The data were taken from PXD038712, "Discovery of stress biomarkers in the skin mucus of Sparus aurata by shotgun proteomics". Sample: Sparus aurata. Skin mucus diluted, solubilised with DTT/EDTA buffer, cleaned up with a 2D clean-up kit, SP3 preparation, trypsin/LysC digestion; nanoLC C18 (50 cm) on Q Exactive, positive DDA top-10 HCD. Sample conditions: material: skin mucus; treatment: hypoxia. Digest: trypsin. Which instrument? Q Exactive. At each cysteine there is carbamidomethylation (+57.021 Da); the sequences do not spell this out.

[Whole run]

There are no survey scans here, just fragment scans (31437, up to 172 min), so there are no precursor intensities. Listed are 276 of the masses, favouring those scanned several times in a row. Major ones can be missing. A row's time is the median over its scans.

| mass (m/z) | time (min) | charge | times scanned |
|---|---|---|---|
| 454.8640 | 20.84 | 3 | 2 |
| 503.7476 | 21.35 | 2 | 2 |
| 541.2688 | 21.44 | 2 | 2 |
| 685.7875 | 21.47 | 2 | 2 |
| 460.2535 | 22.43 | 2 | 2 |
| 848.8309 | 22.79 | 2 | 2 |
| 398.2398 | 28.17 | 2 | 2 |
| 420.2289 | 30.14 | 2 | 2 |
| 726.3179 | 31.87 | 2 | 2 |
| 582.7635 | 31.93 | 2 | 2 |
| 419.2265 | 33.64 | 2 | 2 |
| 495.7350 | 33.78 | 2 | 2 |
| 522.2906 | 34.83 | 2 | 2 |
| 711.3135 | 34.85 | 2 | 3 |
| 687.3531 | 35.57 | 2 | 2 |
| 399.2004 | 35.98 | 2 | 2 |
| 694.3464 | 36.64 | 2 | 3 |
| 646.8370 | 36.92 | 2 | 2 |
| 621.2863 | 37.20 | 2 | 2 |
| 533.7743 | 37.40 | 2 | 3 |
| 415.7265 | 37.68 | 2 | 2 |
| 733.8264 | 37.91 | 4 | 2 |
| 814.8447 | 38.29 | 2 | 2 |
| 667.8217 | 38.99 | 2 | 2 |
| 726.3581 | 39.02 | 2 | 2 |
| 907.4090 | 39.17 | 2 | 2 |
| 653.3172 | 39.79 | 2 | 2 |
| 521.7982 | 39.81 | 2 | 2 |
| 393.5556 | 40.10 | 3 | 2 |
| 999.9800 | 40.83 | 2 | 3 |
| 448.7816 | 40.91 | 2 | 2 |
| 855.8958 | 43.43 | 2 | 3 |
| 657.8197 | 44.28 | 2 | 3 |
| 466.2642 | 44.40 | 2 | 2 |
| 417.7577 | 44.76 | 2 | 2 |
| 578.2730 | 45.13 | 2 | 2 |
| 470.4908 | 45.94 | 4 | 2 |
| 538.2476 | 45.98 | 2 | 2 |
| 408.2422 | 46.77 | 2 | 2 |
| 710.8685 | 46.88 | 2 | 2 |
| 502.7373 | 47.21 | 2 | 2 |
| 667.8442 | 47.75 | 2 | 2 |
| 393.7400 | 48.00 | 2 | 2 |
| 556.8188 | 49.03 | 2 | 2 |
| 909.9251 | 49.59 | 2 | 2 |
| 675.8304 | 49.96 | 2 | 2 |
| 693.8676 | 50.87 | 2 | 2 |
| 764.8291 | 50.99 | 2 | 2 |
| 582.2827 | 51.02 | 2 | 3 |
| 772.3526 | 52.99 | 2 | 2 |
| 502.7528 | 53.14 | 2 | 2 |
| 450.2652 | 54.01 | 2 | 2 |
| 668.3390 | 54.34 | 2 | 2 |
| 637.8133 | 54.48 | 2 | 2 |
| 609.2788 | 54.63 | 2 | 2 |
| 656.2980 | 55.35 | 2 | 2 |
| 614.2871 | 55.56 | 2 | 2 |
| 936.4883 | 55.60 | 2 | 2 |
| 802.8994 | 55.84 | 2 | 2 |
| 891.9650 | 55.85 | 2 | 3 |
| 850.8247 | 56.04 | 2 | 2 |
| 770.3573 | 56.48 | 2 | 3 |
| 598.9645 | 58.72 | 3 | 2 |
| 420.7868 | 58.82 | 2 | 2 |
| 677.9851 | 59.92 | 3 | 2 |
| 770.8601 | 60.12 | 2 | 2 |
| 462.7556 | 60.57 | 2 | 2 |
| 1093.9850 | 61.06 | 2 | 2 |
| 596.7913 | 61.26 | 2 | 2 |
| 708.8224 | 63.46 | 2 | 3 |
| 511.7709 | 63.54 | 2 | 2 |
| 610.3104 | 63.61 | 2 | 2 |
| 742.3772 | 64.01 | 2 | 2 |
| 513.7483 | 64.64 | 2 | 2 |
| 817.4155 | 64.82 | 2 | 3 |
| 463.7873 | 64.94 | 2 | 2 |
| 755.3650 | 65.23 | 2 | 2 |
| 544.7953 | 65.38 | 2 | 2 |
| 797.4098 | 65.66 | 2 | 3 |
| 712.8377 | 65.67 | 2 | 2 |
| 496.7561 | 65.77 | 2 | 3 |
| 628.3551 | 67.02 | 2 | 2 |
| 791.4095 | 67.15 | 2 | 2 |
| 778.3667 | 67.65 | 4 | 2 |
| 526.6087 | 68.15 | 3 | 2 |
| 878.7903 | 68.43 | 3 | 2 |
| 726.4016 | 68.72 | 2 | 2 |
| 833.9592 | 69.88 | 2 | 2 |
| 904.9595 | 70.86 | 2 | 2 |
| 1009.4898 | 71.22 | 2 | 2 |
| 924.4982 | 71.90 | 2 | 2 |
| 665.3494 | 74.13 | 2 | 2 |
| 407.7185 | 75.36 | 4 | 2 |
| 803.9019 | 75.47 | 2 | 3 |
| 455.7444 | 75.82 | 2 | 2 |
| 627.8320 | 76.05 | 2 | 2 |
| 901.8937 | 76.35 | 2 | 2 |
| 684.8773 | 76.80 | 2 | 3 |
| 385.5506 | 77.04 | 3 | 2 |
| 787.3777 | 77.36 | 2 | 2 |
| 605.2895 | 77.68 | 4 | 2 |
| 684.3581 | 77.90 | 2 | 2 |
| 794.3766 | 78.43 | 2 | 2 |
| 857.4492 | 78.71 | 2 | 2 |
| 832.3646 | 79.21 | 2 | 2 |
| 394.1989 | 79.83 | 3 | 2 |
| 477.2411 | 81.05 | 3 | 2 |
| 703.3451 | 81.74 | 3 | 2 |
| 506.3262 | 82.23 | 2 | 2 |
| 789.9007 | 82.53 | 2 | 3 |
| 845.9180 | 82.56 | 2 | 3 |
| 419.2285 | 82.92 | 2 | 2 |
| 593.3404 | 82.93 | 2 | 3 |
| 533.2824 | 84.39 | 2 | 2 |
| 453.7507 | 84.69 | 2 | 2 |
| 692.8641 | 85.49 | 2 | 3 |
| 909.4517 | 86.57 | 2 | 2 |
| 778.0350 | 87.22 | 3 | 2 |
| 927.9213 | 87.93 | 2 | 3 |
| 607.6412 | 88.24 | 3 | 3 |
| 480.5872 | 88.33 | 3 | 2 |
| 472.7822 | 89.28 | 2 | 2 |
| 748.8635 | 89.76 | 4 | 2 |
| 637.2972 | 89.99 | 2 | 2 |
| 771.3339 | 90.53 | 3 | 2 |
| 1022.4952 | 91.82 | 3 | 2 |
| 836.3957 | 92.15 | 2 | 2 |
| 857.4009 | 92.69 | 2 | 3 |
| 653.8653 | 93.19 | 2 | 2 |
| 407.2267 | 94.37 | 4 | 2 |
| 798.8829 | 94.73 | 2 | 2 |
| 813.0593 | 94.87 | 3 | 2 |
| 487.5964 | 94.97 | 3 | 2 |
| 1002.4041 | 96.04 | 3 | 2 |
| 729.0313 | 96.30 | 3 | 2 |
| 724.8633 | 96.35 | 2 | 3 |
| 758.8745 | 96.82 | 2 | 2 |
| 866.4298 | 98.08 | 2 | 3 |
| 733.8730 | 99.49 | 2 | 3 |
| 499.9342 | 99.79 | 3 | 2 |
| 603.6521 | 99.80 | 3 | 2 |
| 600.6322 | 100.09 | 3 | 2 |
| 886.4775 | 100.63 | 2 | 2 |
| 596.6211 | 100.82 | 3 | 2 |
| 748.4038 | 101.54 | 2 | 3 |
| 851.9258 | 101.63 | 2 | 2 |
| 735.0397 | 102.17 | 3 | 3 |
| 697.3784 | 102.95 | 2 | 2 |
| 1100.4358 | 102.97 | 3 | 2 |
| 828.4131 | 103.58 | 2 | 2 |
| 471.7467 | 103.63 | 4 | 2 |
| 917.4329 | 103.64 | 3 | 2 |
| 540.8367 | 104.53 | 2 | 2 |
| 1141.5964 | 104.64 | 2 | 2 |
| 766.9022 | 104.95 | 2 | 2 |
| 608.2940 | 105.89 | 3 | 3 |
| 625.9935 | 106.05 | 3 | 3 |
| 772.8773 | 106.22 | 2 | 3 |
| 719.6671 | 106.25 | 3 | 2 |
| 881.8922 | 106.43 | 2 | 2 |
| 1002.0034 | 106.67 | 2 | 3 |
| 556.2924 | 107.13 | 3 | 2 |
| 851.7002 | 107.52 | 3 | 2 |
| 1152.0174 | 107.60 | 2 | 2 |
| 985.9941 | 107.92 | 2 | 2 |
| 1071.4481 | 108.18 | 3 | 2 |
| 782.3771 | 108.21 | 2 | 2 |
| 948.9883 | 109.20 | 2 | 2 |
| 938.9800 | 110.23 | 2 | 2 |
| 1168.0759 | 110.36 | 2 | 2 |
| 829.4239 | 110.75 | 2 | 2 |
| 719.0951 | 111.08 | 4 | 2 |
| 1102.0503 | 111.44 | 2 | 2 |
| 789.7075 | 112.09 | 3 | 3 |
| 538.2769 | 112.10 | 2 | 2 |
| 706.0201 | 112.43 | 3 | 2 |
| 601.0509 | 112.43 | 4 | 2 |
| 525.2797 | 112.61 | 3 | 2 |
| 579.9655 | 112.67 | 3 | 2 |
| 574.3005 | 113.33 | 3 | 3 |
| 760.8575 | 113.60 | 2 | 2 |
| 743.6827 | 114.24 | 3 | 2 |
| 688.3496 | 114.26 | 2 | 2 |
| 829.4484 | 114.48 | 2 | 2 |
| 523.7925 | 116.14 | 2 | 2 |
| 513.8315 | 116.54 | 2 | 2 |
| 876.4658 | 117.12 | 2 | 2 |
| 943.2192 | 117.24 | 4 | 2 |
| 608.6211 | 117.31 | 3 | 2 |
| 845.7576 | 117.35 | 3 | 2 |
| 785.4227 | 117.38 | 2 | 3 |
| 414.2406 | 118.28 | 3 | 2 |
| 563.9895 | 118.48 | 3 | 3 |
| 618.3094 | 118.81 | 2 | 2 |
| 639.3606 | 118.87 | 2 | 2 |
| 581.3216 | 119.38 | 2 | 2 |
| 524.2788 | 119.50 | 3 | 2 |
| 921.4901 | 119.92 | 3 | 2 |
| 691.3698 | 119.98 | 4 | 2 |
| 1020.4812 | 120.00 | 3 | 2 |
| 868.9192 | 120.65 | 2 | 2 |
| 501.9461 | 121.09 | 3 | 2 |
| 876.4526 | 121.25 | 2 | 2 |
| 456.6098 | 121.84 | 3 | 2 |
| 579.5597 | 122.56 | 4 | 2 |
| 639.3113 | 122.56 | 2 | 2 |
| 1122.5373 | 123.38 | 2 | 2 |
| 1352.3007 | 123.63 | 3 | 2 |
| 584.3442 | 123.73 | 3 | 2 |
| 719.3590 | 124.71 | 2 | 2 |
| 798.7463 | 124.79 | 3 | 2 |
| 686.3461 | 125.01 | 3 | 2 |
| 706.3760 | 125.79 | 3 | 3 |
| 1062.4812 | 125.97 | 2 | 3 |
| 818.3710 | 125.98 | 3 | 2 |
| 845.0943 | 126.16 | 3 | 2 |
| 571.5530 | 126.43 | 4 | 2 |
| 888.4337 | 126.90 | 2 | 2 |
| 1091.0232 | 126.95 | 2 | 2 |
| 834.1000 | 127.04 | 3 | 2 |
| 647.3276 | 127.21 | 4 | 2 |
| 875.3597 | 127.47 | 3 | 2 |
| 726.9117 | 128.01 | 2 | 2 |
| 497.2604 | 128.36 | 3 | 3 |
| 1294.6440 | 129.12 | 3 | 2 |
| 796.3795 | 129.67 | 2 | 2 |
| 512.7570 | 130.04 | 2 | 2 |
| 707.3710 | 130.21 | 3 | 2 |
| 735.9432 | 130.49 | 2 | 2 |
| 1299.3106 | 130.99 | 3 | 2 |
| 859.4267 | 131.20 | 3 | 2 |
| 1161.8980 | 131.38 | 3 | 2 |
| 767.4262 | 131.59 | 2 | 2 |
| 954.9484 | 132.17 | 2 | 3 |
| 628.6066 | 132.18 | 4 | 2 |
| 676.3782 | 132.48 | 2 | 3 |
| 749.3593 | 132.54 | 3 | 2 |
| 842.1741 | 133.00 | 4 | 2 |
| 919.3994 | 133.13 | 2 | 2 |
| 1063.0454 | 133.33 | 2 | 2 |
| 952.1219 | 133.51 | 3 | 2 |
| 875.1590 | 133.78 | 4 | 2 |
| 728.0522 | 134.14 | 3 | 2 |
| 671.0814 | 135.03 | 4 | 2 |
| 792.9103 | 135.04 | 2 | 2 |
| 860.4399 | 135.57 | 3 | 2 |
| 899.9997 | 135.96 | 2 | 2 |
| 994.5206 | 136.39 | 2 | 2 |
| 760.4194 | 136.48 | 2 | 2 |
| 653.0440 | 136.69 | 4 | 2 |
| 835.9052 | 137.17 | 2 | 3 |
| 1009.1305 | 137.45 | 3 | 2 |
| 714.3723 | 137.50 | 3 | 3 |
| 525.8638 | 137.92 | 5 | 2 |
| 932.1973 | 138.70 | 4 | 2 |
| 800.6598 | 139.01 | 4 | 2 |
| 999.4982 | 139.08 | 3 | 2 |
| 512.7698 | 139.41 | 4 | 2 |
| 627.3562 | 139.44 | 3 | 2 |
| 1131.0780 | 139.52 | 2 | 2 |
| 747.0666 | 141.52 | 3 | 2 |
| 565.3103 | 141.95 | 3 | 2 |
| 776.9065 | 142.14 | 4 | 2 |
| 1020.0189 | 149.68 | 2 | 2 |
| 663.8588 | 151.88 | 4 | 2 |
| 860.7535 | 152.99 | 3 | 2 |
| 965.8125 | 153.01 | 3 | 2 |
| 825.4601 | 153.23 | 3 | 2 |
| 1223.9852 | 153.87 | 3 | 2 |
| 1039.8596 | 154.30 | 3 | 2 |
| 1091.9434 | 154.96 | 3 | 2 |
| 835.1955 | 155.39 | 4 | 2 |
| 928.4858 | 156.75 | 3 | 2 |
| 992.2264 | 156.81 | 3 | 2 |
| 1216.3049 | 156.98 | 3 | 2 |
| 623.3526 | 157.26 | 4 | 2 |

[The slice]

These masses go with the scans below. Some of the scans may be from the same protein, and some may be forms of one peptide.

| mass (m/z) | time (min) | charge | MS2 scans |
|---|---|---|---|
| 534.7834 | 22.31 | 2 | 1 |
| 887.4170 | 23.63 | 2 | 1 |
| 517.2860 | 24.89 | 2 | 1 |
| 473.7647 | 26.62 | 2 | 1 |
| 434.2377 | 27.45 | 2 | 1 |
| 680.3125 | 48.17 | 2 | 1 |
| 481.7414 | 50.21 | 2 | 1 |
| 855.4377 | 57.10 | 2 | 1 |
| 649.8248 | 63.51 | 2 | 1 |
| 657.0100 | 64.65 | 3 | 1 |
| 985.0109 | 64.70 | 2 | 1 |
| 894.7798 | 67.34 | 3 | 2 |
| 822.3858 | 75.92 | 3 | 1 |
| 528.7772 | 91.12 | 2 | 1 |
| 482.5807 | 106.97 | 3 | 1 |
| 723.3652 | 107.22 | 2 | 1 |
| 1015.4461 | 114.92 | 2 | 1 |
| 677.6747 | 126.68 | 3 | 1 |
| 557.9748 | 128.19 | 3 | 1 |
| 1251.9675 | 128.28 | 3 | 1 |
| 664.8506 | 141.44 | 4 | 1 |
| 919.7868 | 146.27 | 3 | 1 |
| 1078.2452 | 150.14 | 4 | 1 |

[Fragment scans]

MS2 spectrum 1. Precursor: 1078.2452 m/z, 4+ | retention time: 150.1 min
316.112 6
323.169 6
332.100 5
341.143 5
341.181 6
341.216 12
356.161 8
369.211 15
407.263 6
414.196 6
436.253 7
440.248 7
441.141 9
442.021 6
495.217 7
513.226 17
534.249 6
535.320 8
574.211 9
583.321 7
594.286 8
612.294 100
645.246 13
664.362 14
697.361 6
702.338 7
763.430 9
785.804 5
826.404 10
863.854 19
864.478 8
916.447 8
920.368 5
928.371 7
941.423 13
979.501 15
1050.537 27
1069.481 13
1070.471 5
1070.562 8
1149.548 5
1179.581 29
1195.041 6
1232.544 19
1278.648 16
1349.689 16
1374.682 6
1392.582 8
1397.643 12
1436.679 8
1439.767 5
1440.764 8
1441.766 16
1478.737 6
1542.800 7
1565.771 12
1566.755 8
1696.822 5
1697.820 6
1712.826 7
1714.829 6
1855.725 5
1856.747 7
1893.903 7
Peaks accounted for: 407.263 = y3 +FLK | 535.320 = y4 +Q | 664.362 = y5 +E | 763.430 = y6 +V | 864.478 = y7 +T | 979.501 = y8 +D | 1050.537 = y9 +A | 1179.581 = y10 +E | 1278.648 = y11 +V | 1349.689 = y12 +A | 1478.737 = y13 +E | 1565.771 = y14 +S | 1712.826 = y15 +F | 341.143 = b4 | 513.226 = b6 +TA | 612.294 = b7 +V | 495.217 = b6-H2O | 594.286 = b7-H2O | 916.447 = b10-H2O | 316.112 = internal-EAD | 323.169 = internal-PPQ | 332.100 = internal-CGN | 369.211 = internal-PTAV | 436.253 = internal-PPQL | 583.321 = internal-PPQLF | 697.361 = internal-PPQLFN
Sequence: AGDPTAVPPQLFNEDQYCGNYEMFSEAVEADTVEQFLK (prob. 0.90)
Source protein: SH3 domain-binding glutamic acid-rich-like protein 3 (SH3BGRL3, A0A671UT64)

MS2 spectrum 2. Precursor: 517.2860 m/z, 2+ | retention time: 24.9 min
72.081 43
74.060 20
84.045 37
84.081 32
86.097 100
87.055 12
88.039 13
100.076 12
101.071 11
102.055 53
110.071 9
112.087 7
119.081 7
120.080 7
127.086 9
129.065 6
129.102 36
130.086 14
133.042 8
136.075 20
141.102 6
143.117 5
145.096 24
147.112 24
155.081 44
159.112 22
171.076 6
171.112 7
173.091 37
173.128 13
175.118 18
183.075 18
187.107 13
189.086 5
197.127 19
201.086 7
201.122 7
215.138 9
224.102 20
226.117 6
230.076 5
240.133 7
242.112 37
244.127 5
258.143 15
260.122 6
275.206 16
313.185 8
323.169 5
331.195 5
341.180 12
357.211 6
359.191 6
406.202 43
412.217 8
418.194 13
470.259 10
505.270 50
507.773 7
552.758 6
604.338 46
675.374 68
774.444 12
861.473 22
Peaks accounted for: 175.118 = y1 +R | 406.202 = y4 +GSS | 505.270 = y5 +V | 604.338 = y6 +V | 675.374 = y7 +A | 774.444 = y8 +V | 861.473 = y9 +S | 173.091 = b2 +AT | 260.122 = b3 +S | 359.191 = b4 +V | 155.081 = b2-H2O | 242.112 = b3-H2O | 341.180 = b4-H2O | 412.217 = b5-H2O | 145.096 = a2 | 331.195 = a4 | 143.117 = internal-VA-CO | 159.112 = internal-SV-CO | 171.076 = internal-TS-H2O | 171.112 = internal-VA | 187.107 = internal-SV | 189.086 = internal-TS | 226.117 = internal-VGS-H2O | 240.133 = internal-SVA-H2O | 244.127 = internal-VGS | 258.143 = internal-SVA | 357.211 = internal-SVAV | 72.081 = V immonium | 74.060 = T immonium | 112.087 = R-NH3 immonium
Sequence: ATSVAVVGSSR (prob. 0.99)
Source protein: Apoptosis inducing factor mitochondria associated 4 (aifm4, A0A671XKV5)

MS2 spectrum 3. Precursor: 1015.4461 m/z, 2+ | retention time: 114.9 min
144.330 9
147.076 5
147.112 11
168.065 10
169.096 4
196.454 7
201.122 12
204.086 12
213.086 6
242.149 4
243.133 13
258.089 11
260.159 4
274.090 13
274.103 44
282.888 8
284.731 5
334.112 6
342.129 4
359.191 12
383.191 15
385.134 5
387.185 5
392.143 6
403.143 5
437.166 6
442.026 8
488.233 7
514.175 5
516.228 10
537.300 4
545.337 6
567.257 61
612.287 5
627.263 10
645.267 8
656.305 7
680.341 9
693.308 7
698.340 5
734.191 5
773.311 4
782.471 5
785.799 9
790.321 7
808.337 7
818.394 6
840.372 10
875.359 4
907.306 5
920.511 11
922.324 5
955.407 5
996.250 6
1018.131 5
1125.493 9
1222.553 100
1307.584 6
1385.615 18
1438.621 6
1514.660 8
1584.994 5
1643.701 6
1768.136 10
Peaks accounted for: 147.112 = y1 +K | 567.257 = y4 +PCY | 680.341 = y5 +L | 840.372 = y6 +C | 955.407 = y7 +D | 1125.493 = y9 +GL | 1222.553 = y10 +P | 1385.615 = y11 +Y | 693.308 = y11 2+ | 1514.660 = y12 +E | 1643.701 = y13 +E | 274.103 = b3 +TGD | 387.185 = b4 +I | 516.228 = b5 +E | 645.267 = b6 +E | 808.337 = b7 +Y | 627.263 = b6-H2O | 790.321 = b7-H2O | 359.191 = a4 | 488.233 = a5 | 243.133 = internal-IE | 258.089 = internal-PC | 383.191 = internal-PGLD | 656.305 = internal-PGLDCL
Sequence: TGDIEEYPGLDCLPCYK (prob. 0.99)
Source protein: Apoptosis inducing factor mitochondria associated 4 (aifm4, A0A671XKV5)

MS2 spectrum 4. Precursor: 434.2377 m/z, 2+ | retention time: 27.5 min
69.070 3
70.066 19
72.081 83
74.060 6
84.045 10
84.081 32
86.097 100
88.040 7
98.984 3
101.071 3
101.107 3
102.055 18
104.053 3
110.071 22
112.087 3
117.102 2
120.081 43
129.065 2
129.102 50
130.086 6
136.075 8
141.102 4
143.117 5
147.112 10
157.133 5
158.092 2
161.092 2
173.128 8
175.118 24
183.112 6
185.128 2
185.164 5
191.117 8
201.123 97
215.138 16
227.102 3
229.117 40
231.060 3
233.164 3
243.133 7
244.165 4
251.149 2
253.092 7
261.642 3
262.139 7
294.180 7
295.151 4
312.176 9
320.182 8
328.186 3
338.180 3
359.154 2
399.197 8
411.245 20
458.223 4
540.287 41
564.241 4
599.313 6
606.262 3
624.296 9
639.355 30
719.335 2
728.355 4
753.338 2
Peaks accounted for: 175.118 = y1 +R | 312.176 = y2 +H | 411.245 = y3 +V | 540.287 = y4 +E | 639.355 = y5 +V | 320.182 = y5 2+ | 229.117 = b2 +DL | 328.186 = b3 +V | 158.092 = y1-NH3 | 295.151 = y2-NH3 | 261.642 = y4-H2O 2+ | 88.040 = a1 | 201.123 = a2 | 72.081 = V immonium | 84.045 = E-H2O immonium | 86.097 = L/I immonium | 102.055 = E immonium | 110.071 = H immonium | 112.087 = R-NH3 immonium
Sequence: DLVEVHR (prob. 0.99)
Source protein: Sulfotransferase (LOC115596269, A0A671YQA9)
Probable second peptide in the scan: VKDDIESLHDK/3 at m/z 433.56, with 147.112 = y1 | 262.139 = y2 | 399.197 = y3 | 458.223 = b4 | 599.313 = y5 | 728.355 = y6

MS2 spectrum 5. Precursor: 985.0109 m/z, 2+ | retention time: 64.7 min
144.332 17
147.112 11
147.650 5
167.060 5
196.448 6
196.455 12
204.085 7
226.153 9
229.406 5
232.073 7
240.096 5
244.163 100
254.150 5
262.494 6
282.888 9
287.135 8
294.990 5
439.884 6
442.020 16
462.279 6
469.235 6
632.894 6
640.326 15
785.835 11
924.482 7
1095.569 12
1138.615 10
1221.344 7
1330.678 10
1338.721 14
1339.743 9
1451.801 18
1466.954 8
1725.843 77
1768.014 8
Peaks accounted for: 147.112 = y1 +K | 244.163 = y2 +P | 640.326 = y6 | 924.482 = y8 +QR | 1138.615 = y10 +TL | 1338.721 = y12 +SL | 1451.801 = y13 +L | 232.073 = b2 +AC | 1725.843 = b16 | 226.153 = y2-H2O | 287.135 = internal-TGQ
Sequence: ACTGQLSLTLQRPPSDPK (prob. 0.90)
Source protein: PDZ and LIM domain 5b (PDLIM5, A0A671XU18)

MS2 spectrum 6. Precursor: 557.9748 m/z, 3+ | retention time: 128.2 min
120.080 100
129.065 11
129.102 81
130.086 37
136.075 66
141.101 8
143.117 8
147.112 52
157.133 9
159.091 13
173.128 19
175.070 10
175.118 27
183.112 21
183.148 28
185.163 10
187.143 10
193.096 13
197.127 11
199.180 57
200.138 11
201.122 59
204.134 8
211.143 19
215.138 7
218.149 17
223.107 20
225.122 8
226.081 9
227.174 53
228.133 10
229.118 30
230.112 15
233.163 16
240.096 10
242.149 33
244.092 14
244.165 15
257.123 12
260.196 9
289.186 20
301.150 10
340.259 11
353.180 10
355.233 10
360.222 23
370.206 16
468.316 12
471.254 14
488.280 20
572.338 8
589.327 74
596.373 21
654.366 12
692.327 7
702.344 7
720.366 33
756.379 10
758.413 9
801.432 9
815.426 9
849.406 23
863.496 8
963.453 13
Peaks accounted for: 147.112 = y1 +K | 218.149 = y2 +A | 289.186 = y3 +A | 360.222 = y4 +A | 488.280 = y5 +Q | 589.327 = y6 +T | 720.366 = y7 +M | 849.406 = y8 +E | 963.453 = y9 +N | 227.174 = b2 +LL | 340.259 = b3 +L | 468.316 = b4 +Q | 596.373 = b5 +Q | 129.102 = y1-H2O | 130.086 = y1-NH3 | 200.138 = y2-H2O | 201.122 = y2-NH3 | 471.254 = y5-NH3 | 199.180 = a2 | 301.150 = internal-TQA | 355.233 = internal-LLQ | 370.206 = internal-LQQ
Sequence: LLLQQLNEMTQAAAK (prob. 0.99)
Source protein: Si:dkey-85k7.12 (A0A671UPQ6)

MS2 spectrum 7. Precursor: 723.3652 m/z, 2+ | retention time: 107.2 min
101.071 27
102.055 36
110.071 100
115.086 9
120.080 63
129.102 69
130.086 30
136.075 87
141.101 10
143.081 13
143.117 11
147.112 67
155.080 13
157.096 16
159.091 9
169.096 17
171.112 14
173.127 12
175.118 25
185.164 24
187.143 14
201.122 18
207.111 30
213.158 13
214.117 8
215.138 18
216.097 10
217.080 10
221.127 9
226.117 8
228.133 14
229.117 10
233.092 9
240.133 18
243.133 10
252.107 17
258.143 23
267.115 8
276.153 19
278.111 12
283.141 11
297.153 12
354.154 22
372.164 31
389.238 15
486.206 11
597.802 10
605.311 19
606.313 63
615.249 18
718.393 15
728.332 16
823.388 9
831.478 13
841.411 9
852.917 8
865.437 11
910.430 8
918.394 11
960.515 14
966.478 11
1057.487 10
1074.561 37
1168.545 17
Peaks accounted for: 147.112 = y1 +K | 276.153 = y2 +E | 389.238 = y3 +L | 605.311 = y5 +SE | 718.393 = y6 +L | 831.478 = y7 +L | 960.515 = y8 +E | 1074.561 = y9 +N | 606.313 = y10 2+ +H | 372.164 = b3 +SFH | 486.206 = b4 +N | 615.249 = b5 +E | 728.332 = b6 +L | 841.411 = b7 +L | 1057.487 = b9 +SE | 129.102 = y1-H2O | 130.086 = y1-NH3 | 258.143 = y2-H2O | 597.802 = y10-NH3 2+ | 354.154 = b3-H2O | 910.430 = b8-H2O | 207.111 = a2 | 173.127 = internal-LS-CO | 201.122 = internal-LS | 215.138 = internal-EL-CO | 217.080 = internal-SE | 243.133 = internal-EL | 252.107 = internal-HN | 102.055 = E immonium | 110.071 = H immonium | 120.080 = F immonium
Sequence: SFHNELLSELEK (prob. 0.99)
Source protein: BAR/IMD domain-containing adapter protein 2 (BAIAP2, A0A671Z0D5)

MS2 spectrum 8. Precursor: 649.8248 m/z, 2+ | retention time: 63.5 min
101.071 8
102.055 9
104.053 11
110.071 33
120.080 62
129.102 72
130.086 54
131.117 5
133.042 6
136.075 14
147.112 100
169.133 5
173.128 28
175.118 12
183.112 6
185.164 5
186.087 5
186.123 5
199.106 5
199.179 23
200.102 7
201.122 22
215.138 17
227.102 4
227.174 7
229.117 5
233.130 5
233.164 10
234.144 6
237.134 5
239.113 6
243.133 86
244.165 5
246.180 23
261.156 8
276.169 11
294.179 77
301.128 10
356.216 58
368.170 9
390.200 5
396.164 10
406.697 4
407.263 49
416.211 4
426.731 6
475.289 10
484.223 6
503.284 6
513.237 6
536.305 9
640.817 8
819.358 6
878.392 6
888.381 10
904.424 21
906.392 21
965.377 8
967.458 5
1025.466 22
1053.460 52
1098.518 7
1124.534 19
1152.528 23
Peaks accounted for: 147.112 = y1 +K | 246.180 = y2 +V | 426.731 = y7 2+ | 1098.518 = y9 +MD | 201.122 = b2 +SL | 819.358 = b7 | 906.392 = b8 +S | 1053.460 = b9 +F | 1152.528 = b10 +V | 129.102 = y1-H2O | 130.086 = y1-NH3 | 183.112 = b2-H2O | 888.381 = b8-H2O | 173.128 = a2 | 878.392 = a8 | 1025.466 = a9 | 1124.534 = a10 | 640.817 = p-H2O 2+ | 102.055 = E immonium | 104.053 = M immonium | 120.080 = F immonium
Sequence: SLMDRESSFVK (prob. 0.99)
Source protein: Cadherin-1 (CDH1, A0A0E3DBY0)

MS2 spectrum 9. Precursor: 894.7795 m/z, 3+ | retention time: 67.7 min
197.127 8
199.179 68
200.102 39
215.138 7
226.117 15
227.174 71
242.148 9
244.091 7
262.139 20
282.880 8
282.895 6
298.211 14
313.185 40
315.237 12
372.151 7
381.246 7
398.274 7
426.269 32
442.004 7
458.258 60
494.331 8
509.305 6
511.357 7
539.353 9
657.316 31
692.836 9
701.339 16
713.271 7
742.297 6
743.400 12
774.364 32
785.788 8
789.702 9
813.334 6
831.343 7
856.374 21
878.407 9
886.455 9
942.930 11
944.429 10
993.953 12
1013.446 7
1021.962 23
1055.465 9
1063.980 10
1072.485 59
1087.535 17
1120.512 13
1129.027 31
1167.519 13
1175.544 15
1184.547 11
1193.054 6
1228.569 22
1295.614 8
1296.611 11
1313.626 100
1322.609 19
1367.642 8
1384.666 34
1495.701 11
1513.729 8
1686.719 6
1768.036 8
Peaks accounted for: 262.139 = y2 +DK | 458.258 = y4 +PV | 701.339 = y6 +NE | 886.455 = y8 +GK | 1087.535 = y10 +NS | 1313.626 = y12 +PE | 657.316 = y12 2+ | 1384.666 = y13 +A | 692.836 = y13 2+ | 878.407 = y16 2+ +NEQ | 942.930 = y17 2+ +E | 1021.962 = y19 2+ +GT | 1072.485 = y20 2+ +T | 1129.027 = y21 2+ +L | 1193.054 = y22 2+ +Q | 1228.569 = y23 2+ +A | 227.174 = b2 +IL | 298.211 = b3 +A | 426.269 = b4 +Q | 539.353 = b5 +L | 1295.614 = y12-H2O | 1296.611 = y12-NH3 | 1367.642 = y13-NH3 | 1495.701 = y14-NH3 | 1013.446 = y19-NH3 2+ | 1063.980 = y20-NH3 2+ | 1120.512 = y21-NH3 2+ | 1184.547 = y22-NH3 2+ | 199.179 = a2 | 398.274 = a4 | 511.357 = a5 | 197.127 = internal-PV | 200.102 = internal-AQ | 215.138 = internal-LT | 242.148 = internal-QL | 244.091 = internal-EN | 313.185 = internal-LAQ | 372.151 = internal-NEQ
Sequence: ILAQLTGTENEQAPENSGKNEPVDK (prob. 0.99)
Source protein: PDZ and LIM domain 5b (PDLIM5, A0A671XU18)

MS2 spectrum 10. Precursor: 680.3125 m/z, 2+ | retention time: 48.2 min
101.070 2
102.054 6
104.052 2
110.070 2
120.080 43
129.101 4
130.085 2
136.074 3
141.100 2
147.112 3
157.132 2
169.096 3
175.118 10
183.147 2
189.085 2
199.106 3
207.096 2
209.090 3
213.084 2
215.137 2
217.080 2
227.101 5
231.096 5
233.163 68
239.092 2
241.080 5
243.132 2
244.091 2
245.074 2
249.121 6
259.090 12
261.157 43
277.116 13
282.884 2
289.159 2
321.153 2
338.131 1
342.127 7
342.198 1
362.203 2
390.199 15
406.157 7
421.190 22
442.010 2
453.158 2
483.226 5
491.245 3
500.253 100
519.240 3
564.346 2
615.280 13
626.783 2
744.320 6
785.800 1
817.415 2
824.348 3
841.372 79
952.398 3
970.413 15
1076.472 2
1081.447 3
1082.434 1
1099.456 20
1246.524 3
Peaks accounted for: 175.118 = y1 +R | 289.159 = y2 +N | 500.253 = y4 +PN | 615.280 = y5 +D | 744.320 = y6 +E | 841.372 = y7 +P | 421.190 = y7 2+ | 970.413 = y8 +E | 1099.456 = y9 +E | 1246.524 = y10 +F | 261.157 = b2 +LF | 390.199 = b3 +E | 519.240 = b4 +E | 483.226 = y4-NH3 | 824.348 = y7-NH3 | 952.398 = y8-H2O | 1081.447 = y9-H2O | 1082.434 = y9-NH3 | 233.163 = a2 | 362.203 = a3 | 491.245 = a4 | 199.106 = internal-EP-CO | 209.090 = internal-EP-H2O | 213.084 = internal-DP | 217.080 = internal-ED-CO | 227.101 = internal-EP | 231.096 = internal-EE-CO | 241.080 = internal-EE-H2O | 245.074 = internal-ED | 249.121 = internal-FE-CO | 259.090 = internal-EE | 277.116 = internal-FE | 342.127 = internal-PED | 406.157 = internal-FEE | 102.054 = E immonium | 120.080 = F immonium
Sequence: LFEEPEDPNNR (prob. 0.99)
Source protein: Serine/threonine-protein phosphatase 2A 55 kDa regulatory subunit B (A0A671XV86)

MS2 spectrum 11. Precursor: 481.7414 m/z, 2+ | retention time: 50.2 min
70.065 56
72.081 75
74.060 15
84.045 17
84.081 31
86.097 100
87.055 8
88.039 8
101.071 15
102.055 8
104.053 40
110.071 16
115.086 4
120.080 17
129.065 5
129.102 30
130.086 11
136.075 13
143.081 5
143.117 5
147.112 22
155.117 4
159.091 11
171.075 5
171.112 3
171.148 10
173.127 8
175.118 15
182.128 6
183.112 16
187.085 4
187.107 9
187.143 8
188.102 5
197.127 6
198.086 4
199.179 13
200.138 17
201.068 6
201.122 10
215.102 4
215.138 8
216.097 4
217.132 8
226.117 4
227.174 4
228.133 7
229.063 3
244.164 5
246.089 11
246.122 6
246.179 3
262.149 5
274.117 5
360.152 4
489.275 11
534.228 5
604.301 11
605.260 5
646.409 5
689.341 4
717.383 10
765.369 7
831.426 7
Peaks accounted for: 175.118 = y1 +R | 262.149 = y2 +S | 489.275 = y4 +NL | 604.301 = y5 +D | 717.383 = y6 +L | 831.426 = y7 +N | 246.089 = b2 +MN | 229.063 = b2-NH3 | 86.097 = L/I immonium | 87.055 = N immonium | 88.039 = D immonium | 104.053 = M immonium
Sequence: MNLDNLSR (prob. 0.99)
Source protein: Si:dkey-85k7.12 (A0A671UPQ6)

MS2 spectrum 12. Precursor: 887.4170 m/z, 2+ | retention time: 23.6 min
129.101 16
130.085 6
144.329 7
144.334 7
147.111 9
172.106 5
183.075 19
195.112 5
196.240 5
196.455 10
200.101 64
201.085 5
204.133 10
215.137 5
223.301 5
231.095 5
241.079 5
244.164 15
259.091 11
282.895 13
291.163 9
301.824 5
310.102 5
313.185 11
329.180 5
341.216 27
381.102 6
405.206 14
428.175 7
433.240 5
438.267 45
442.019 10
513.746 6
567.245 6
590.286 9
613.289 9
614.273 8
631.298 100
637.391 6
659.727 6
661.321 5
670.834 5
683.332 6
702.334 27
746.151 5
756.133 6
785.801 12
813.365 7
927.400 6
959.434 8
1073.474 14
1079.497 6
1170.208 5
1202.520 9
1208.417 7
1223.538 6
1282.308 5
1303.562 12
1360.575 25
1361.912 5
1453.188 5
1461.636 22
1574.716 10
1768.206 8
Peaks accounted for: 147.111 = y1 +K | 204.133 = y2 +G | 291.163 = y3 +S | 405.206 = y4 +N | 631.298 = y6 +PE | 702.334 = y7 +A | 959.434 = y9 +EQ | 1073.474 = y10 +N | 1202.520 = y11 +E | 1303.562 = y12 +T | 1360.575 = y13 +G | 1461.636 = y14 +T | 1574.716 = y15 +L | 200.101 = b2 +AQ | 313.185 = b3 +L | 129.101 = y1-H2O | 130.085 = y1-NH3 | 613.289 = y6-H2O | 614.273 = y6-NH3 | 813.365 = y8-NH3 | 183.075 = b2-NH3 | 683.332 = b7-H2O | 927.400 = b9-NH3 | 1223.538 = b12-NH3 | 172.106 = a2 | 215.137 = internal-LT | 231.095 = internal-TE | 428.175 = internal-PENS
Sequence: AQLTGTENEQAPENSGK (prob. 0.99)
Source protein: PDZ and LIM domain 5b (PDLIM5, A0A671XU18)

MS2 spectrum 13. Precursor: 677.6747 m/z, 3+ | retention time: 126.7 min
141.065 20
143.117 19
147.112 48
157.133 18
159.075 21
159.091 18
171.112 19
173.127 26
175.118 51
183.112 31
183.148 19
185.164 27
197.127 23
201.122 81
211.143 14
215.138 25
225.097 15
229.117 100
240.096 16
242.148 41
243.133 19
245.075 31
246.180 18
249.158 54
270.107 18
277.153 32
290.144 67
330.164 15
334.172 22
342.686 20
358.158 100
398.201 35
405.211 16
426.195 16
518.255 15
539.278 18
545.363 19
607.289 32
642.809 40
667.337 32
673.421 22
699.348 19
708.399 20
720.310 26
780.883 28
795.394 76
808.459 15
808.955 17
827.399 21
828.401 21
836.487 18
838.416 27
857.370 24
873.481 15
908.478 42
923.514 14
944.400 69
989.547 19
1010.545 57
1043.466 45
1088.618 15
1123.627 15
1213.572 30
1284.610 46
Peaks accounted for: 175.118 = y1 +R | 290.144 = y2 +D | 518.255 = y4 +LD | 720.310 = y6 +SD | 857.370 = y7 +H | 944.400 = y8 +S | 1043.466 = y9 +V | 1213.572 = y11 +GL | 607.289 = y11 2+ | 1284.610 = y12 +A | 642.809 = y12 2+ | 699.348 = y13 2+ +I | 780.883 = y14 2+ +Y | 229.117 = b2 +LD | 358.158 = b3 +E | 201.122 = a2 | 330.164 = a3 | 143.117 = internal-GL-CO | 171.112 = internal-GL | 215.138 = internal-EI-CO | 225.097 = internal-SH | 242.148 = internal-IAG | 243.133 = internal-EI | 245.075 = internal-DE | 249.158 = internal-IY-CO | 277.153 = internal-IY | 405.211 = internal-YIAG
Sequence: LDEIYIAGLVSHSDLDDR (prob. 0.99)
Source protein: Synaptotagmin binding, cytoplasmic RNA interacting protein, like (SYNCRIP, A0A671YXQ6)

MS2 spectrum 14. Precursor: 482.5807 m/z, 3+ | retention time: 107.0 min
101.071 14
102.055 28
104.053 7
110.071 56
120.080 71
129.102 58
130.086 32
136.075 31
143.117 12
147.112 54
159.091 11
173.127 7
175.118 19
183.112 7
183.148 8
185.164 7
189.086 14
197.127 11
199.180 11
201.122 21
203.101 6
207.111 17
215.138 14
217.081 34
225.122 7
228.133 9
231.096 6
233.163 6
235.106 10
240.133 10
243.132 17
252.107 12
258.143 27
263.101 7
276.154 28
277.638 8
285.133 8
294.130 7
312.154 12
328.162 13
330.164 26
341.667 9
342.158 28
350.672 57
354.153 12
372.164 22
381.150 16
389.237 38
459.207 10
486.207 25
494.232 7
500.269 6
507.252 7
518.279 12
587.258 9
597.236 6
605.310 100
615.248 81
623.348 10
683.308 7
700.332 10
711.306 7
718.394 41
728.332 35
The same neutral mass as scan 7, at another charge and at about the same time. Shared peaks include scan 7's b4, b5, b6, y1, y2, y3, y5 and y6.
Peaks accounted for: 147.112 = y1 +K | 276.154 = y2 +E | 389.237 = y3 +L | 518.279 = y4 +E | 605.310 = y5 +S | 718.394 = y6 +L | 235.106 = b2 +SF | 372.164 = b3 +H | 486.207 = b4 +N | 615.248 = b5 +E | 728.332 = b6 +L | 129.102 = y1-H2O | 130.086 = y1-NH3 | 258.143 = y2-H2O | 500.269 = y4-H2O | 354.153 = b3-H2O | 597.236 = b5-H2O | 711.306 = b6-NH3 | 207.111 = a2 | 587.258 = a5 | 700.332 = a6 | 173.127 = internal-LS-CO | 183.112 = internal-LS-H2O | 189.086 = internal-SE-CO | 201.122 = internal-LS | 215.138 = internal-EL-CO | 217.081 = internal-SE | 225.122 = internal-EL-H2O | 243.132 = internal-EL | 252.107 = internal-HN | 285.133 = internal-FH | 312.154 = internal-LSE-H2O | 330.164 = internal-LSE | 381.150 = internal-HNE | 459.207 = internal-SELE | 494.232 = internal-HNEL | 102.055 = E immonium | 110.071 = H immonium | 120.080 = F immonium
Sequence: SFHNELLSELEK (prob. 0.99)
Source protein: BAR/IMD domain-containing adapter protein 2 (BAIAP2, A0A671Z0D5)

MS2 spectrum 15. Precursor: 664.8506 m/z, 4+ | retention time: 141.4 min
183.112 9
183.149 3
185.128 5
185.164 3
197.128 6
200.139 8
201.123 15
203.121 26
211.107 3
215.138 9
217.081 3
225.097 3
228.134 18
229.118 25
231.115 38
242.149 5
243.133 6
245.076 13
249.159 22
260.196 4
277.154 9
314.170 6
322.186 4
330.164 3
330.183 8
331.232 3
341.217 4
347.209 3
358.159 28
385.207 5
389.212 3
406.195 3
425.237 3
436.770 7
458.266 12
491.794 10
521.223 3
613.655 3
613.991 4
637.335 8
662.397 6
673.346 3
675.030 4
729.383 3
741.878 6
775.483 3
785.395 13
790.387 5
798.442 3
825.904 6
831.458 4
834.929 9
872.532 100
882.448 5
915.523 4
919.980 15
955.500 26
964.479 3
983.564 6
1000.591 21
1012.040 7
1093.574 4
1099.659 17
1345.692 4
Against scan 13, the neutral mass is about 625.37 Da heavier. Shared peaks include that scan's b2 and b3. Moved by the same mass, divided by the ion's charge: scan 13's y2 to 915.523 (y8 here), y6 to 1345.692 (y12 here), y11 2+ to 919.980 (y17 2+ here), y12 2+ to 955.500 (y18 2+ here), y13 2+ to 1012.040 (y19 2+ here).
Peaks accounted for: 260.196 = y2 +LK | 331.232 = y3 +A | 915.523 = y8 | 458.266 = y8 2+ | 1345.692 = y12 | 673.346 = y12 2+ | 741.878 = y13 2+ +H | 785.395 = y14 2+ +S | 834.929 = y15 2+ +V | 919.980 = y17 2+ +GL | 613.655 = y17 3+ | 955.500 = y18 2+ +A | 637.335 = y18 3+ | 1012.040 = y19 2+ +I | 675.030 = y19 3+ | 1093.574 = y20 2+ +Y | 729.383 = y20 3+ | 229.118 = b2 +LD | 358.159 = b3 +E | 211.107 = b2-H2O | 201.123 = a2 | 330.164 = a3 | 242.149 = internal-IAG | 314.170 = internal-AIE | 341.217 = internal-AGLV | 385.207 = internal-AIEA | 406.195 = internal-EIY | 521.223 = internal-DEIY | 613.991 = y17 3+ iso1
Sequence: LDEIYIAGLVSHSDLDDRAIEALK (prob. 0.99)
Source protein: Synaptotagmin binding, cytoplasmic RNA interacting protein, like (SYNCRIP, A0A671YXQ6)

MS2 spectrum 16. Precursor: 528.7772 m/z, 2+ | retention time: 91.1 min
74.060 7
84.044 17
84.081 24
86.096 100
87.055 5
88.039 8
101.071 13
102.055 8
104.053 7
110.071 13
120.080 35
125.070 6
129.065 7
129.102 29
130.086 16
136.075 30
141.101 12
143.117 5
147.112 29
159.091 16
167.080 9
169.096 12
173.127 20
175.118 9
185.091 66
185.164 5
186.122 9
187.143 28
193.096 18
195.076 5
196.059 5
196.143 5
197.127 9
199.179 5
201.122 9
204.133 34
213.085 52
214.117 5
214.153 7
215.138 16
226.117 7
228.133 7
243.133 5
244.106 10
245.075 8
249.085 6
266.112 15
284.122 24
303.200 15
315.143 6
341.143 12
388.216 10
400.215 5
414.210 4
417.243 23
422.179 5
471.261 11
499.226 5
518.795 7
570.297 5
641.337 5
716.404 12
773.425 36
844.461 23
Peaks accounted for: 147.112 = y1 +K | 204.133 = y2 +G | 303.200 = y3 +V | 417.243 = y4 +N | 716.404 = y6 +WL | 773.425 = y7 +G | 844.461 = y8 +A | 471.261 = y9 2+ +P | 213.085 = b2 +DP | 284.122 = b3 +A | 341.143 = b4 +G | 129.102 = y1-H2O | 130.086 = y1-NH3 | 186.122 = y2-H2O | 400.215 = y4-NH3 | 195.076 = b2-H2O | 266.112 = b3-H2O | 88.039 = a1 | 185.091 = a2 | 101.071 = internal-AG-CO | 129.065 = internal-AG | 141.101 = internal-PA-CO | 169.096 = internal-PA | 214.117 = internal-NV | 226.117 = internal-PAG | 228.133 = internal-LN | 244.106 = internal-GW | 315.143 = internal-AGW | 414.210 = internal-WLN | 84.081 = K-NH3 immonium | 86.096 = L/I immonium | 87.055 = N immonium | 159.091 = W immonium
Sequence: DPAGWLNVGK (prob. 0.99)
Source protein: Cadherin-1 (CDH1, A0A0E3DBY0)

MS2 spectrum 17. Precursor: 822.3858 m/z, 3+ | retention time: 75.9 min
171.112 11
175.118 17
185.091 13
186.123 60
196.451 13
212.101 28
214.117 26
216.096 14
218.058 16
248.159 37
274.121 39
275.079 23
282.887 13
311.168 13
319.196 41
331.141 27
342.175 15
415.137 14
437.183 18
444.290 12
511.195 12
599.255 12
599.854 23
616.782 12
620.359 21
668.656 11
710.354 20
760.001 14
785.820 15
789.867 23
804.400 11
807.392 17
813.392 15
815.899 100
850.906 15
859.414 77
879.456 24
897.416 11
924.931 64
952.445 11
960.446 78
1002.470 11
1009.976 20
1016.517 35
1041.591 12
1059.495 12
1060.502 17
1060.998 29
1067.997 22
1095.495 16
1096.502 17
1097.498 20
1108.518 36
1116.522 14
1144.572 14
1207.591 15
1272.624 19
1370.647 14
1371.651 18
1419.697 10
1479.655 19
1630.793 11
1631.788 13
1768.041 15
Peaks accounted for: 248.159 = y2 +TK | 319.196 = y3 +A | 620.359 = y6 +STI | 879.456 = y8 +CV | 1016.517 = y9 +H | 1144.572 = y10 +Q | 1272.624 = y11 +Q | 1419.697 = y12 +F | 710.354 = y12 2+ | 1630.793 = y14 +PN | 815.899 = y14 2+ | 859.414 = y15 2+ +S | 924.931 = y16 2+ +M | 960.446 = y17 2+ +A | 1067.997 = y19 2+ +NT | 171.112 = b2 +LG | 331.141 = b3 +C | 807.392 = y14-NH3 2+ | 850.906 = y15-NH3 2+ | 1002.470 = y18-NH3 2+ | 1059.495 = y19-NH3 2+ | 599.255 = b6-H2O | 185.091 = internal-SP | 212.101 = internal-PN | 216.096 = internal-NT | 218.058 = internal-GC | 275.079 = internal-CN | 1631.788 = y14 iso1
Sequence: LGCNTAMSPNFQQHCVSTIATK (prob. 0.99)
Source protein: Inositol-tetrakisphosphate 1-kinase (ITPK1, A0A671WA26)

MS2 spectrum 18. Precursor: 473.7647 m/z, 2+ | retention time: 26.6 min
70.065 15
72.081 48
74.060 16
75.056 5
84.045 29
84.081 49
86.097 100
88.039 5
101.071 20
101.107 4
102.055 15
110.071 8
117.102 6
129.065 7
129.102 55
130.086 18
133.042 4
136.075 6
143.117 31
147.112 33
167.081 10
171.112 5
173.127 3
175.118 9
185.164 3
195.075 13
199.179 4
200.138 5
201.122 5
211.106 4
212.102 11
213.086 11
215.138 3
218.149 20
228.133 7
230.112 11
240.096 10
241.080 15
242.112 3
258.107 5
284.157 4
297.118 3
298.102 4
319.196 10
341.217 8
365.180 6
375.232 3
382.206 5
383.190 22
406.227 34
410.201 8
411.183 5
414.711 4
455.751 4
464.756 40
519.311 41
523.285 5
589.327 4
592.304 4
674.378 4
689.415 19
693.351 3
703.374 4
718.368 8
Peaks accounted for: 147.112 = y1 +K | 218.149 = y2 +A | 319.196 = y3 +T | 406.227 = y4 +S | 519.311 = y5 +I | 689.415 = y7 +GI | 258.107 = b2 +QE | 129.102 = y1-H2O | 130.086 = y1-NH3 | 200.138 = y2-H2O | 201.122 = y2-NH3 | 240.096 = b2-H2O | 241.080 = b2-NH3 | 297.118 = b3-H2O | 298.102 = b3-NH3 | 410.201 = b4-H2O | 411.183 = b4-NH3 | 523.285 = b5-H2O | 101.071 = a1 | 230.112 = a2 | 464.756 = p-H2O 2+ | 143.117 = internal-GI-CO | 171.112 = internal-GI | 74.060 = T immonium | 84.045 = E-H2O immonium | 84.081 = K-NH3 immonium | 86.097 = L/I immonium | 101.107 = K immonium | 102.055 = E immonium
Sequence: QEGIISTAK (prob. 0.99)
Source protein: Cadherin-1 (CDH1, A0A0E3DBY0)

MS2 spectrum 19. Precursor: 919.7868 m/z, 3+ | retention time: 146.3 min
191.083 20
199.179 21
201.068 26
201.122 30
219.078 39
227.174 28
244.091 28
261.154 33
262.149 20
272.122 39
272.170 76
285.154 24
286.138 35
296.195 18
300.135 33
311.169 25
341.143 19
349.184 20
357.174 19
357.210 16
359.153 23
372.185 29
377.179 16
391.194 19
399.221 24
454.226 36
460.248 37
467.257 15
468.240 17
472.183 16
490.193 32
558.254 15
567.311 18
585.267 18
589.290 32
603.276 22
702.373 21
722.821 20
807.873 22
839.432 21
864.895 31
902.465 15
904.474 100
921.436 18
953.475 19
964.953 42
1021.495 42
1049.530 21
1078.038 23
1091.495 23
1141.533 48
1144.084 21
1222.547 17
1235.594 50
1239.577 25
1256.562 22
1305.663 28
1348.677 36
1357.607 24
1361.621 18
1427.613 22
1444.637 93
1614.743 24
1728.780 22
Peaks accounted for: 261.154 = y2 +NK | 460.248 = y4 +AQ | 589.290 = y5 +E | 702.373 = y6 +L | 839.432 = y7 +H | 953.475 = y8 +N | 1141.533 = y10 +GM | 1256.562 = y11 +D | 1357.607 = y12 +T | 1444.637 = y13 +S | 722.821 = y13 2+ | 1614.743 = y15 +GI | 807.873 = y15 2+ | 1728.780 = y16 +N | 864.895 = y16 2+ | 921.436 = y17 2+ +I | 964.953 = y18 2+ +S | 1021.495 = y19 2+ +L | 1078.038 = y20 2+ +I | 219.078 = b2 +MS | 490.193 = b5 +VGD | 603.276 = b6 +I | 372.185 = y3-NH3 | 468.240 = y8-H2O 2+ | 1427.613 = y13-NH3 | 201.068 = b2-H2O | 300.135 = b3-H2O | 472.183 = b5-H2O | 585.267 = b6-H2O | 191.083 = a2 | 199.179 = internal-II-CO | 201.122 = internal-LS | 227.174 = internal-II | 272.122 = internal-VGD | 285.154 = internal-ING | 286.138 = internal-GDI | 359.153 = internal-SVGD | 399.221 = internal-GDII
Sequence: MSVGDIILSINGISTDGMNHLEAQNK (prob. 0.99)
Source protein: PDZ and LIM domain 5b (PDLIM5, A0A671XU18)

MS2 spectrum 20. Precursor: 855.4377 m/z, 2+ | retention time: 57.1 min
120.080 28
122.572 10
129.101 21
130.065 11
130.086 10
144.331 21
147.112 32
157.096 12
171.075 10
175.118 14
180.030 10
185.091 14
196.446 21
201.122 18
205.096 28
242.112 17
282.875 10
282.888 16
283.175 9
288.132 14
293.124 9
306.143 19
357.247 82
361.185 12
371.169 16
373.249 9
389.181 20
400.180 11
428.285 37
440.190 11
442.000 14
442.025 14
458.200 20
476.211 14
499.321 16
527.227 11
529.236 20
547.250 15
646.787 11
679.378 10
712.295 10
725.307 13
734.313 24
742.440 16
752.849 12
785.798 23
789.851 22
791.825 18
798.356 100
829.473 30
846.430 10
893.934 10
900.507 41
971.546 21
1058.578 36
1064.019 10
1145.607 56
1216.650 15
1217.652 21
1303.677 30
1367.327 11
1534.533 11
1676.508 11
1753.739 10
Peaks accounted for: 147.112 = y1 +K | 357.247 = y3 +PI | 428.285 = y4 +A | 499.321 = y5 +A | 742.440 = y8 +TAA | 829.473 = y9 +S | 900.507 = y10 +A | 971.546 = y11 +A | 1058.578 = y12 +S | 1145.607 = y13 +S | 1216.650 = y14 +A | 1303.677 = y15 +S | 205.096 = b2 +FG | 306.143 = b3 +T | 129.101 = y1-H2O | 130.086 = y1-NH3 | 288.132 = b3-H2O | 389.181 = b4-H2O | 476.211 = b5-H2O | 547.250 = b6-H2O | 846.430 = p-H2O 2+ | 120.080 = F immonium | 1217.652 = y14 iso1
Sequence: FGTTSASSAASTAAAAPIK (prob. 0.99)
Source protein: Elongin A (ELOA, A0A671YVN9)

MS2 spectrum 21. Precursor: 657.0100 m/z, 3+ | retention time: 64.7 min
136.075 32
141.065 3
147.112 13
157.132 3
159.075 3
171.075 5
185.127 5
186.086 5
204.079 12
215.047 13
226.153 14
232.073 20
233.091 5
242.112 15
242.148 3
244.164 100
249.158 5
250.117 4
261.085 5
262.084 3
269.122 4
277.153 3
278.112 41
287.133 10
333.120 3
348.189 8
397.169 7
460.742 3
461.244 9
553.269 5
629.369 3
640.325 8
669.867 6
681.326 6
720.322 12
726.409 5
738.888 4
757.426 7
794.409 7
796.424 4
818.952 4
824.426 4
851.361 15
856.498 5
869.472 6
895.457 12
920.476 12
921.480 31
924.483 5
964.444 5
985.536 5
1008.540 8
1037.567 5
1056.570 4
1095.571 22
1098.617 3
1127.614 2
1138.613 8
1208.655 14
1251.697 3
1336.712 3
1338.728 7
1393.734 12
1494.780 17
The same neutral mass as scan 5, at another charge and at about the same time. Shared peaks include scan 5's b2, y1, y2, y6, y8, y10 and y12.
Peaks accounted for: 147.112 = y1 +K | 244.164 = y2 +P | 640.325 = y6 | 796.424 = y7 +R | 924.483 = y8 +Q | 1037.567 = y9 +L | 1138.613 = y10 +T | 1251.697 = y11 +L | 1338.728 = y12 +S | 669.867 = y12 2+ | 726.409 = y13 2+ +L | 818.952 = y15 2+ +GQ | 869.472 = y16 2+ +T | 232.073 = b2 +AC | 333.120 = b3 +T | 226.153 = y2-H2O | 204.079 = a2 | 269.122 = internal-TGQ-H2O | 287.133 = internal-TGQ | 397.169 = internal-PPSD
Sequence: ACTGQLSLTLQRPPSDPK (prob. 0.99)
Source protein: PDZ and LIM domain 5b (PDLIM5, A0A671XU18)

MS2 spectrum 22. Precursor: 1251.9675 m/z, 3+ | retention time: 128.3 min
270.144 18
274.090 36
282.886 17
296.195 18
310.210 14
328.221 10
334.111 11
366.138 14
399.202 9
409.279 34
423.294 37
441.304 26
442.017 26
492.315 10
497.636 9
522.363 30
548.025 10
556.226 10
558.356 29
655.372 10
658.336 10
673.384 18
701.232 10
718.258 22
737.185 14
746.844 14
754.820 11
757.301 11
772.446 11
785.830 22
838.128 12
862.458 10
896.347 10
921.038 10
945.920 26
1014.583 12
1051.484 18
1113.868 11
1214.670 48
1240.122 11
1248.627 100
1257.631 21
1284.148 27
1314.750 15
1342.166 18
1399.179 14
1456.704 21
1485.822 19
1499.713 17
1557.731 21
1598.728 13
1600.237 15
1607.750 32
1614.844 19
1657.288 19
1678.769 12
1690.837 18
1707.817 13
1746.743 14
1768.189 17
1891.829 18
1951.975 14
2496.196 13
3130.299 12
Peaks accounted for: 558.356 = y5 | 673.384 = y6 +D | 772.446 = y7 +V | 1014.583 = y9 +NK | 1214.670 = y11 +AE | 1485.822 = y14 +ATV | 1614.844 = y15 +E | 1951.975 = y18 +SSY | 1248.627 = y23 2+ | 1284.148 = y24 2+ +A | 1399.179 = y26 2+ +DN[Deamidated] | 1499.713 = y28 2+ +SN | 1607.750 = y30 2+ +TD | 1657.288 = y31 2+ +V | 1707.817 = y32 2+ +T | 441.304 = b4 | 655.372 = y6-H2O | 1240.122 = y23-NH3 2+ | 1598.728 = y30-H2O 2+ | 423.294 = b4-H2O | 522.363 = b5-H2O | 310.210 = internal-ILT-H2O | 328.221 = internal-ILT
Sequence: IILTVTDSNDN[Deamidated]APAFTQSSYEATVAENKVDAQIVK (prob. 0.80); alternatively IILTVTDSN[Deamidated]DNAPAFTQSSYEATVAENKVDAQIVK (prob. 0.10)
The doubt is over which residue is modified.
Source protein: Cadherin-1 (CDH1, A0A0E3DBY0)

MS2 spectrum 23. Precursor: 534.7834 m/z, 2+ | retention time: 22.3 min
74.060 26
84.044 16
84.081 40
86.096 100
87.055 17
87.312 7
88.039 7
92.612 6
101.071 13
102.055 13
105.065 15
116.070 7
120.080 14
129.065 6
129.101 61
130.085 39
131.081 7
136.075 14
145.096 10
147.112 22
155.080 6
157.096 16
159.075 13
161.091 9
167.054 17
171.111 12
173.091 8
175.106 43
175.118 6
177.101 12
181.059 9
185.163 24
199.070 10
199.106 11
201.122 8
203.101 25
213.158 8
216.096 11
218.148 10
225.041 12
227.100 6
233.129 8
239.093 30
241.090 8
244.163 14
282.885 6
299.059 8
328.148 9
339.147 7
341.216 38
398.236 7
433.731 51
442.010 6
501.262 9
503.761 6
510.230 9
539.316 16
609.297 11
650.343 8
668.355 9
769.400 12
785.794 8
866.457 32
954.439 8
Peaks accounted for: 147.112 = y1 +K | 244.163 = y2 +P | 341.216 = y3 +P | 539.316 = y5 +PT | 668.355 = y6 +E | 769.400 = y7 +T | 866.457 = y8 +P | 433.731 = y8 2+ | 203.101 = b2 +TT | 129.101 = y1-H2O | 130.085 = y1-NH3 | 650.343 = y6-H2O | 74.060 = a1 | 175.106 = a2 | 328.148 = internal-PTE | 84.044 = E-H2O immonium | 84.081 = K-NH3 immonium | 102.055 = E immonium
Sequence: TTPTEPTPPK (prob. 0.99)
Source protein: Intersectin 1 (ITSN1, A0A671WMD2)

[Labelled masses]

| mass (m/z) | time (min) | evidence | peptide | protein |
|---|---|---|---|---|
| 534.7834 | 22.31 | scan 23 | TTPTEPTPPK | ITSN1 |
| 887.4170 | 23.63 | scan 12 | AQLTGTENEQAPENSGK | PDLIM5 |
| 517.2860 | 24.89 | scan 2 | ATSVAVVGSSR | aifm4 |
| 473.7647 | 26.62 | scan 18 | QEGIISTAK | CDH1 |
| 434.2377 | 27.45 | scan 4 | DLVEVHR | Sulfotransferase (A0A671YQA9) |
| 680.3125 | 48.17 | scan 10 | LFEEPEDPNNR | Serine/threonine-protein phosphatase 2A 55 kDa regulatory subunit B (A0A671XV86) |
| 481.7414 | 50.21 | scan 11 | MNLDNLSR | Si:dkey-85k7.12 (A0A671UPQ6) |
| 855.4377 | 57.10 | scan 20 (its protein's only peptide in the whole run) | FGTTSASSAASTAAAAPIK | ELOA (rests on one peptide) |
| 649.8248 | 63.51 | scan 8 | SLMDRESSFVK | CDH1 |
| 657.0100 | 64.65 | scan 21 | ACTGQLSLTLQRPPSDPK | PDLIM5 |
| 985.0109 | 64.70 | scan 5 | ACTGQLSLTLQRPPSDPK | PDLIM5 |
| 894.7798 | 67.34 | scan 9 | ILAQLTGTENEQAPENSGKNEPVDK | PDLIM5 |
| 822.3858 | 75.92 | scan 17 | LGCNTAMSPNFQQHCVSTIATK | ITPK1 |
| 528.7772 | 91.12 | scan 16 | DPAGWLNVGK | CDH1 |
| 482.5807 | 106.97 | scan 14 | SFHNELLSELEK | BAIAP2 |
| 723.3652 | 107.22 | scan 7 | SFHNELLSELEK | BAIAP2 |
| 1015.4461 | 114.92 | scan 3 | TGDIEEYPGLDCLPCYK | aifm4 |
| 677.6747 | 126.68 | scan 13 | LDEIYIAGLVSHSDLDDR | SYNCRIP |
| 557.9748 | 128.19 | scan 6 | LLLQQLNEMTQAAAK | Si:dkey-85k7.12 (A0A671UPQ6) |
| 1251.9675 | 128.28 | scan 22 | IILTVTDSNDN[Deamidated]APAFTQSSYEATVAENKVDAQIVK (site uncertain) | CDH1 |
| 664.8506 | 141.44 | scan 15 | LDEIYIAGLVSHSDLDDRAIEALK | SYNCRIP |
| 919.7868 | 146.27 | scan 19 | MSVGDIILSINGISTDGMNHLEAQNK | PDLIM5 |
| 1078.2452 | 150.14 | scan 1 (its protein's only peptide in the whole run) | AGDPTAVPPQLFNEDQYCGNYEMFSEAVEADTVEQFLK | SH3BGRL3 (rests on one peptide) |

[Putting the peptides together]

- Scans 2 and 3: 2 peptides of Apoptosis inducing factor mitochondria associated 4 (aifm4, A0A671XKV5). These scans cover residues 86-102 and 297-307 of its 537 residues.
- Scans 5, 9, 12, 19 and 21: 4 peptides of PDZ and LIM domain 5b (PDLIM5, A0A671XU18). These scans cover residues 45-70, 73-90 and 309-333 of its 628 residues.
- Scans 6 and 11: 2 peptides of Si:dkey-85k7.12 (A0A671UPQ6). These scans cover residues 423-430 and 693-707 of its 1461 residues.
- Scans 8, 16, 18 and 22: 4 peptides of Cadherin-1 (CDH1, A0A0E3DBY0). These scans cover residues 384-418, 456-464, 552-561 and 570-580 of its 902 residues.
- Scans 13 and 15: 2 peptides of Synaptotagmin binding, cytoplasmic RNA interacting protein, like (SYNCRIP, A0A671YXQ6). These scans cover residues 70-93 of its 572 residues.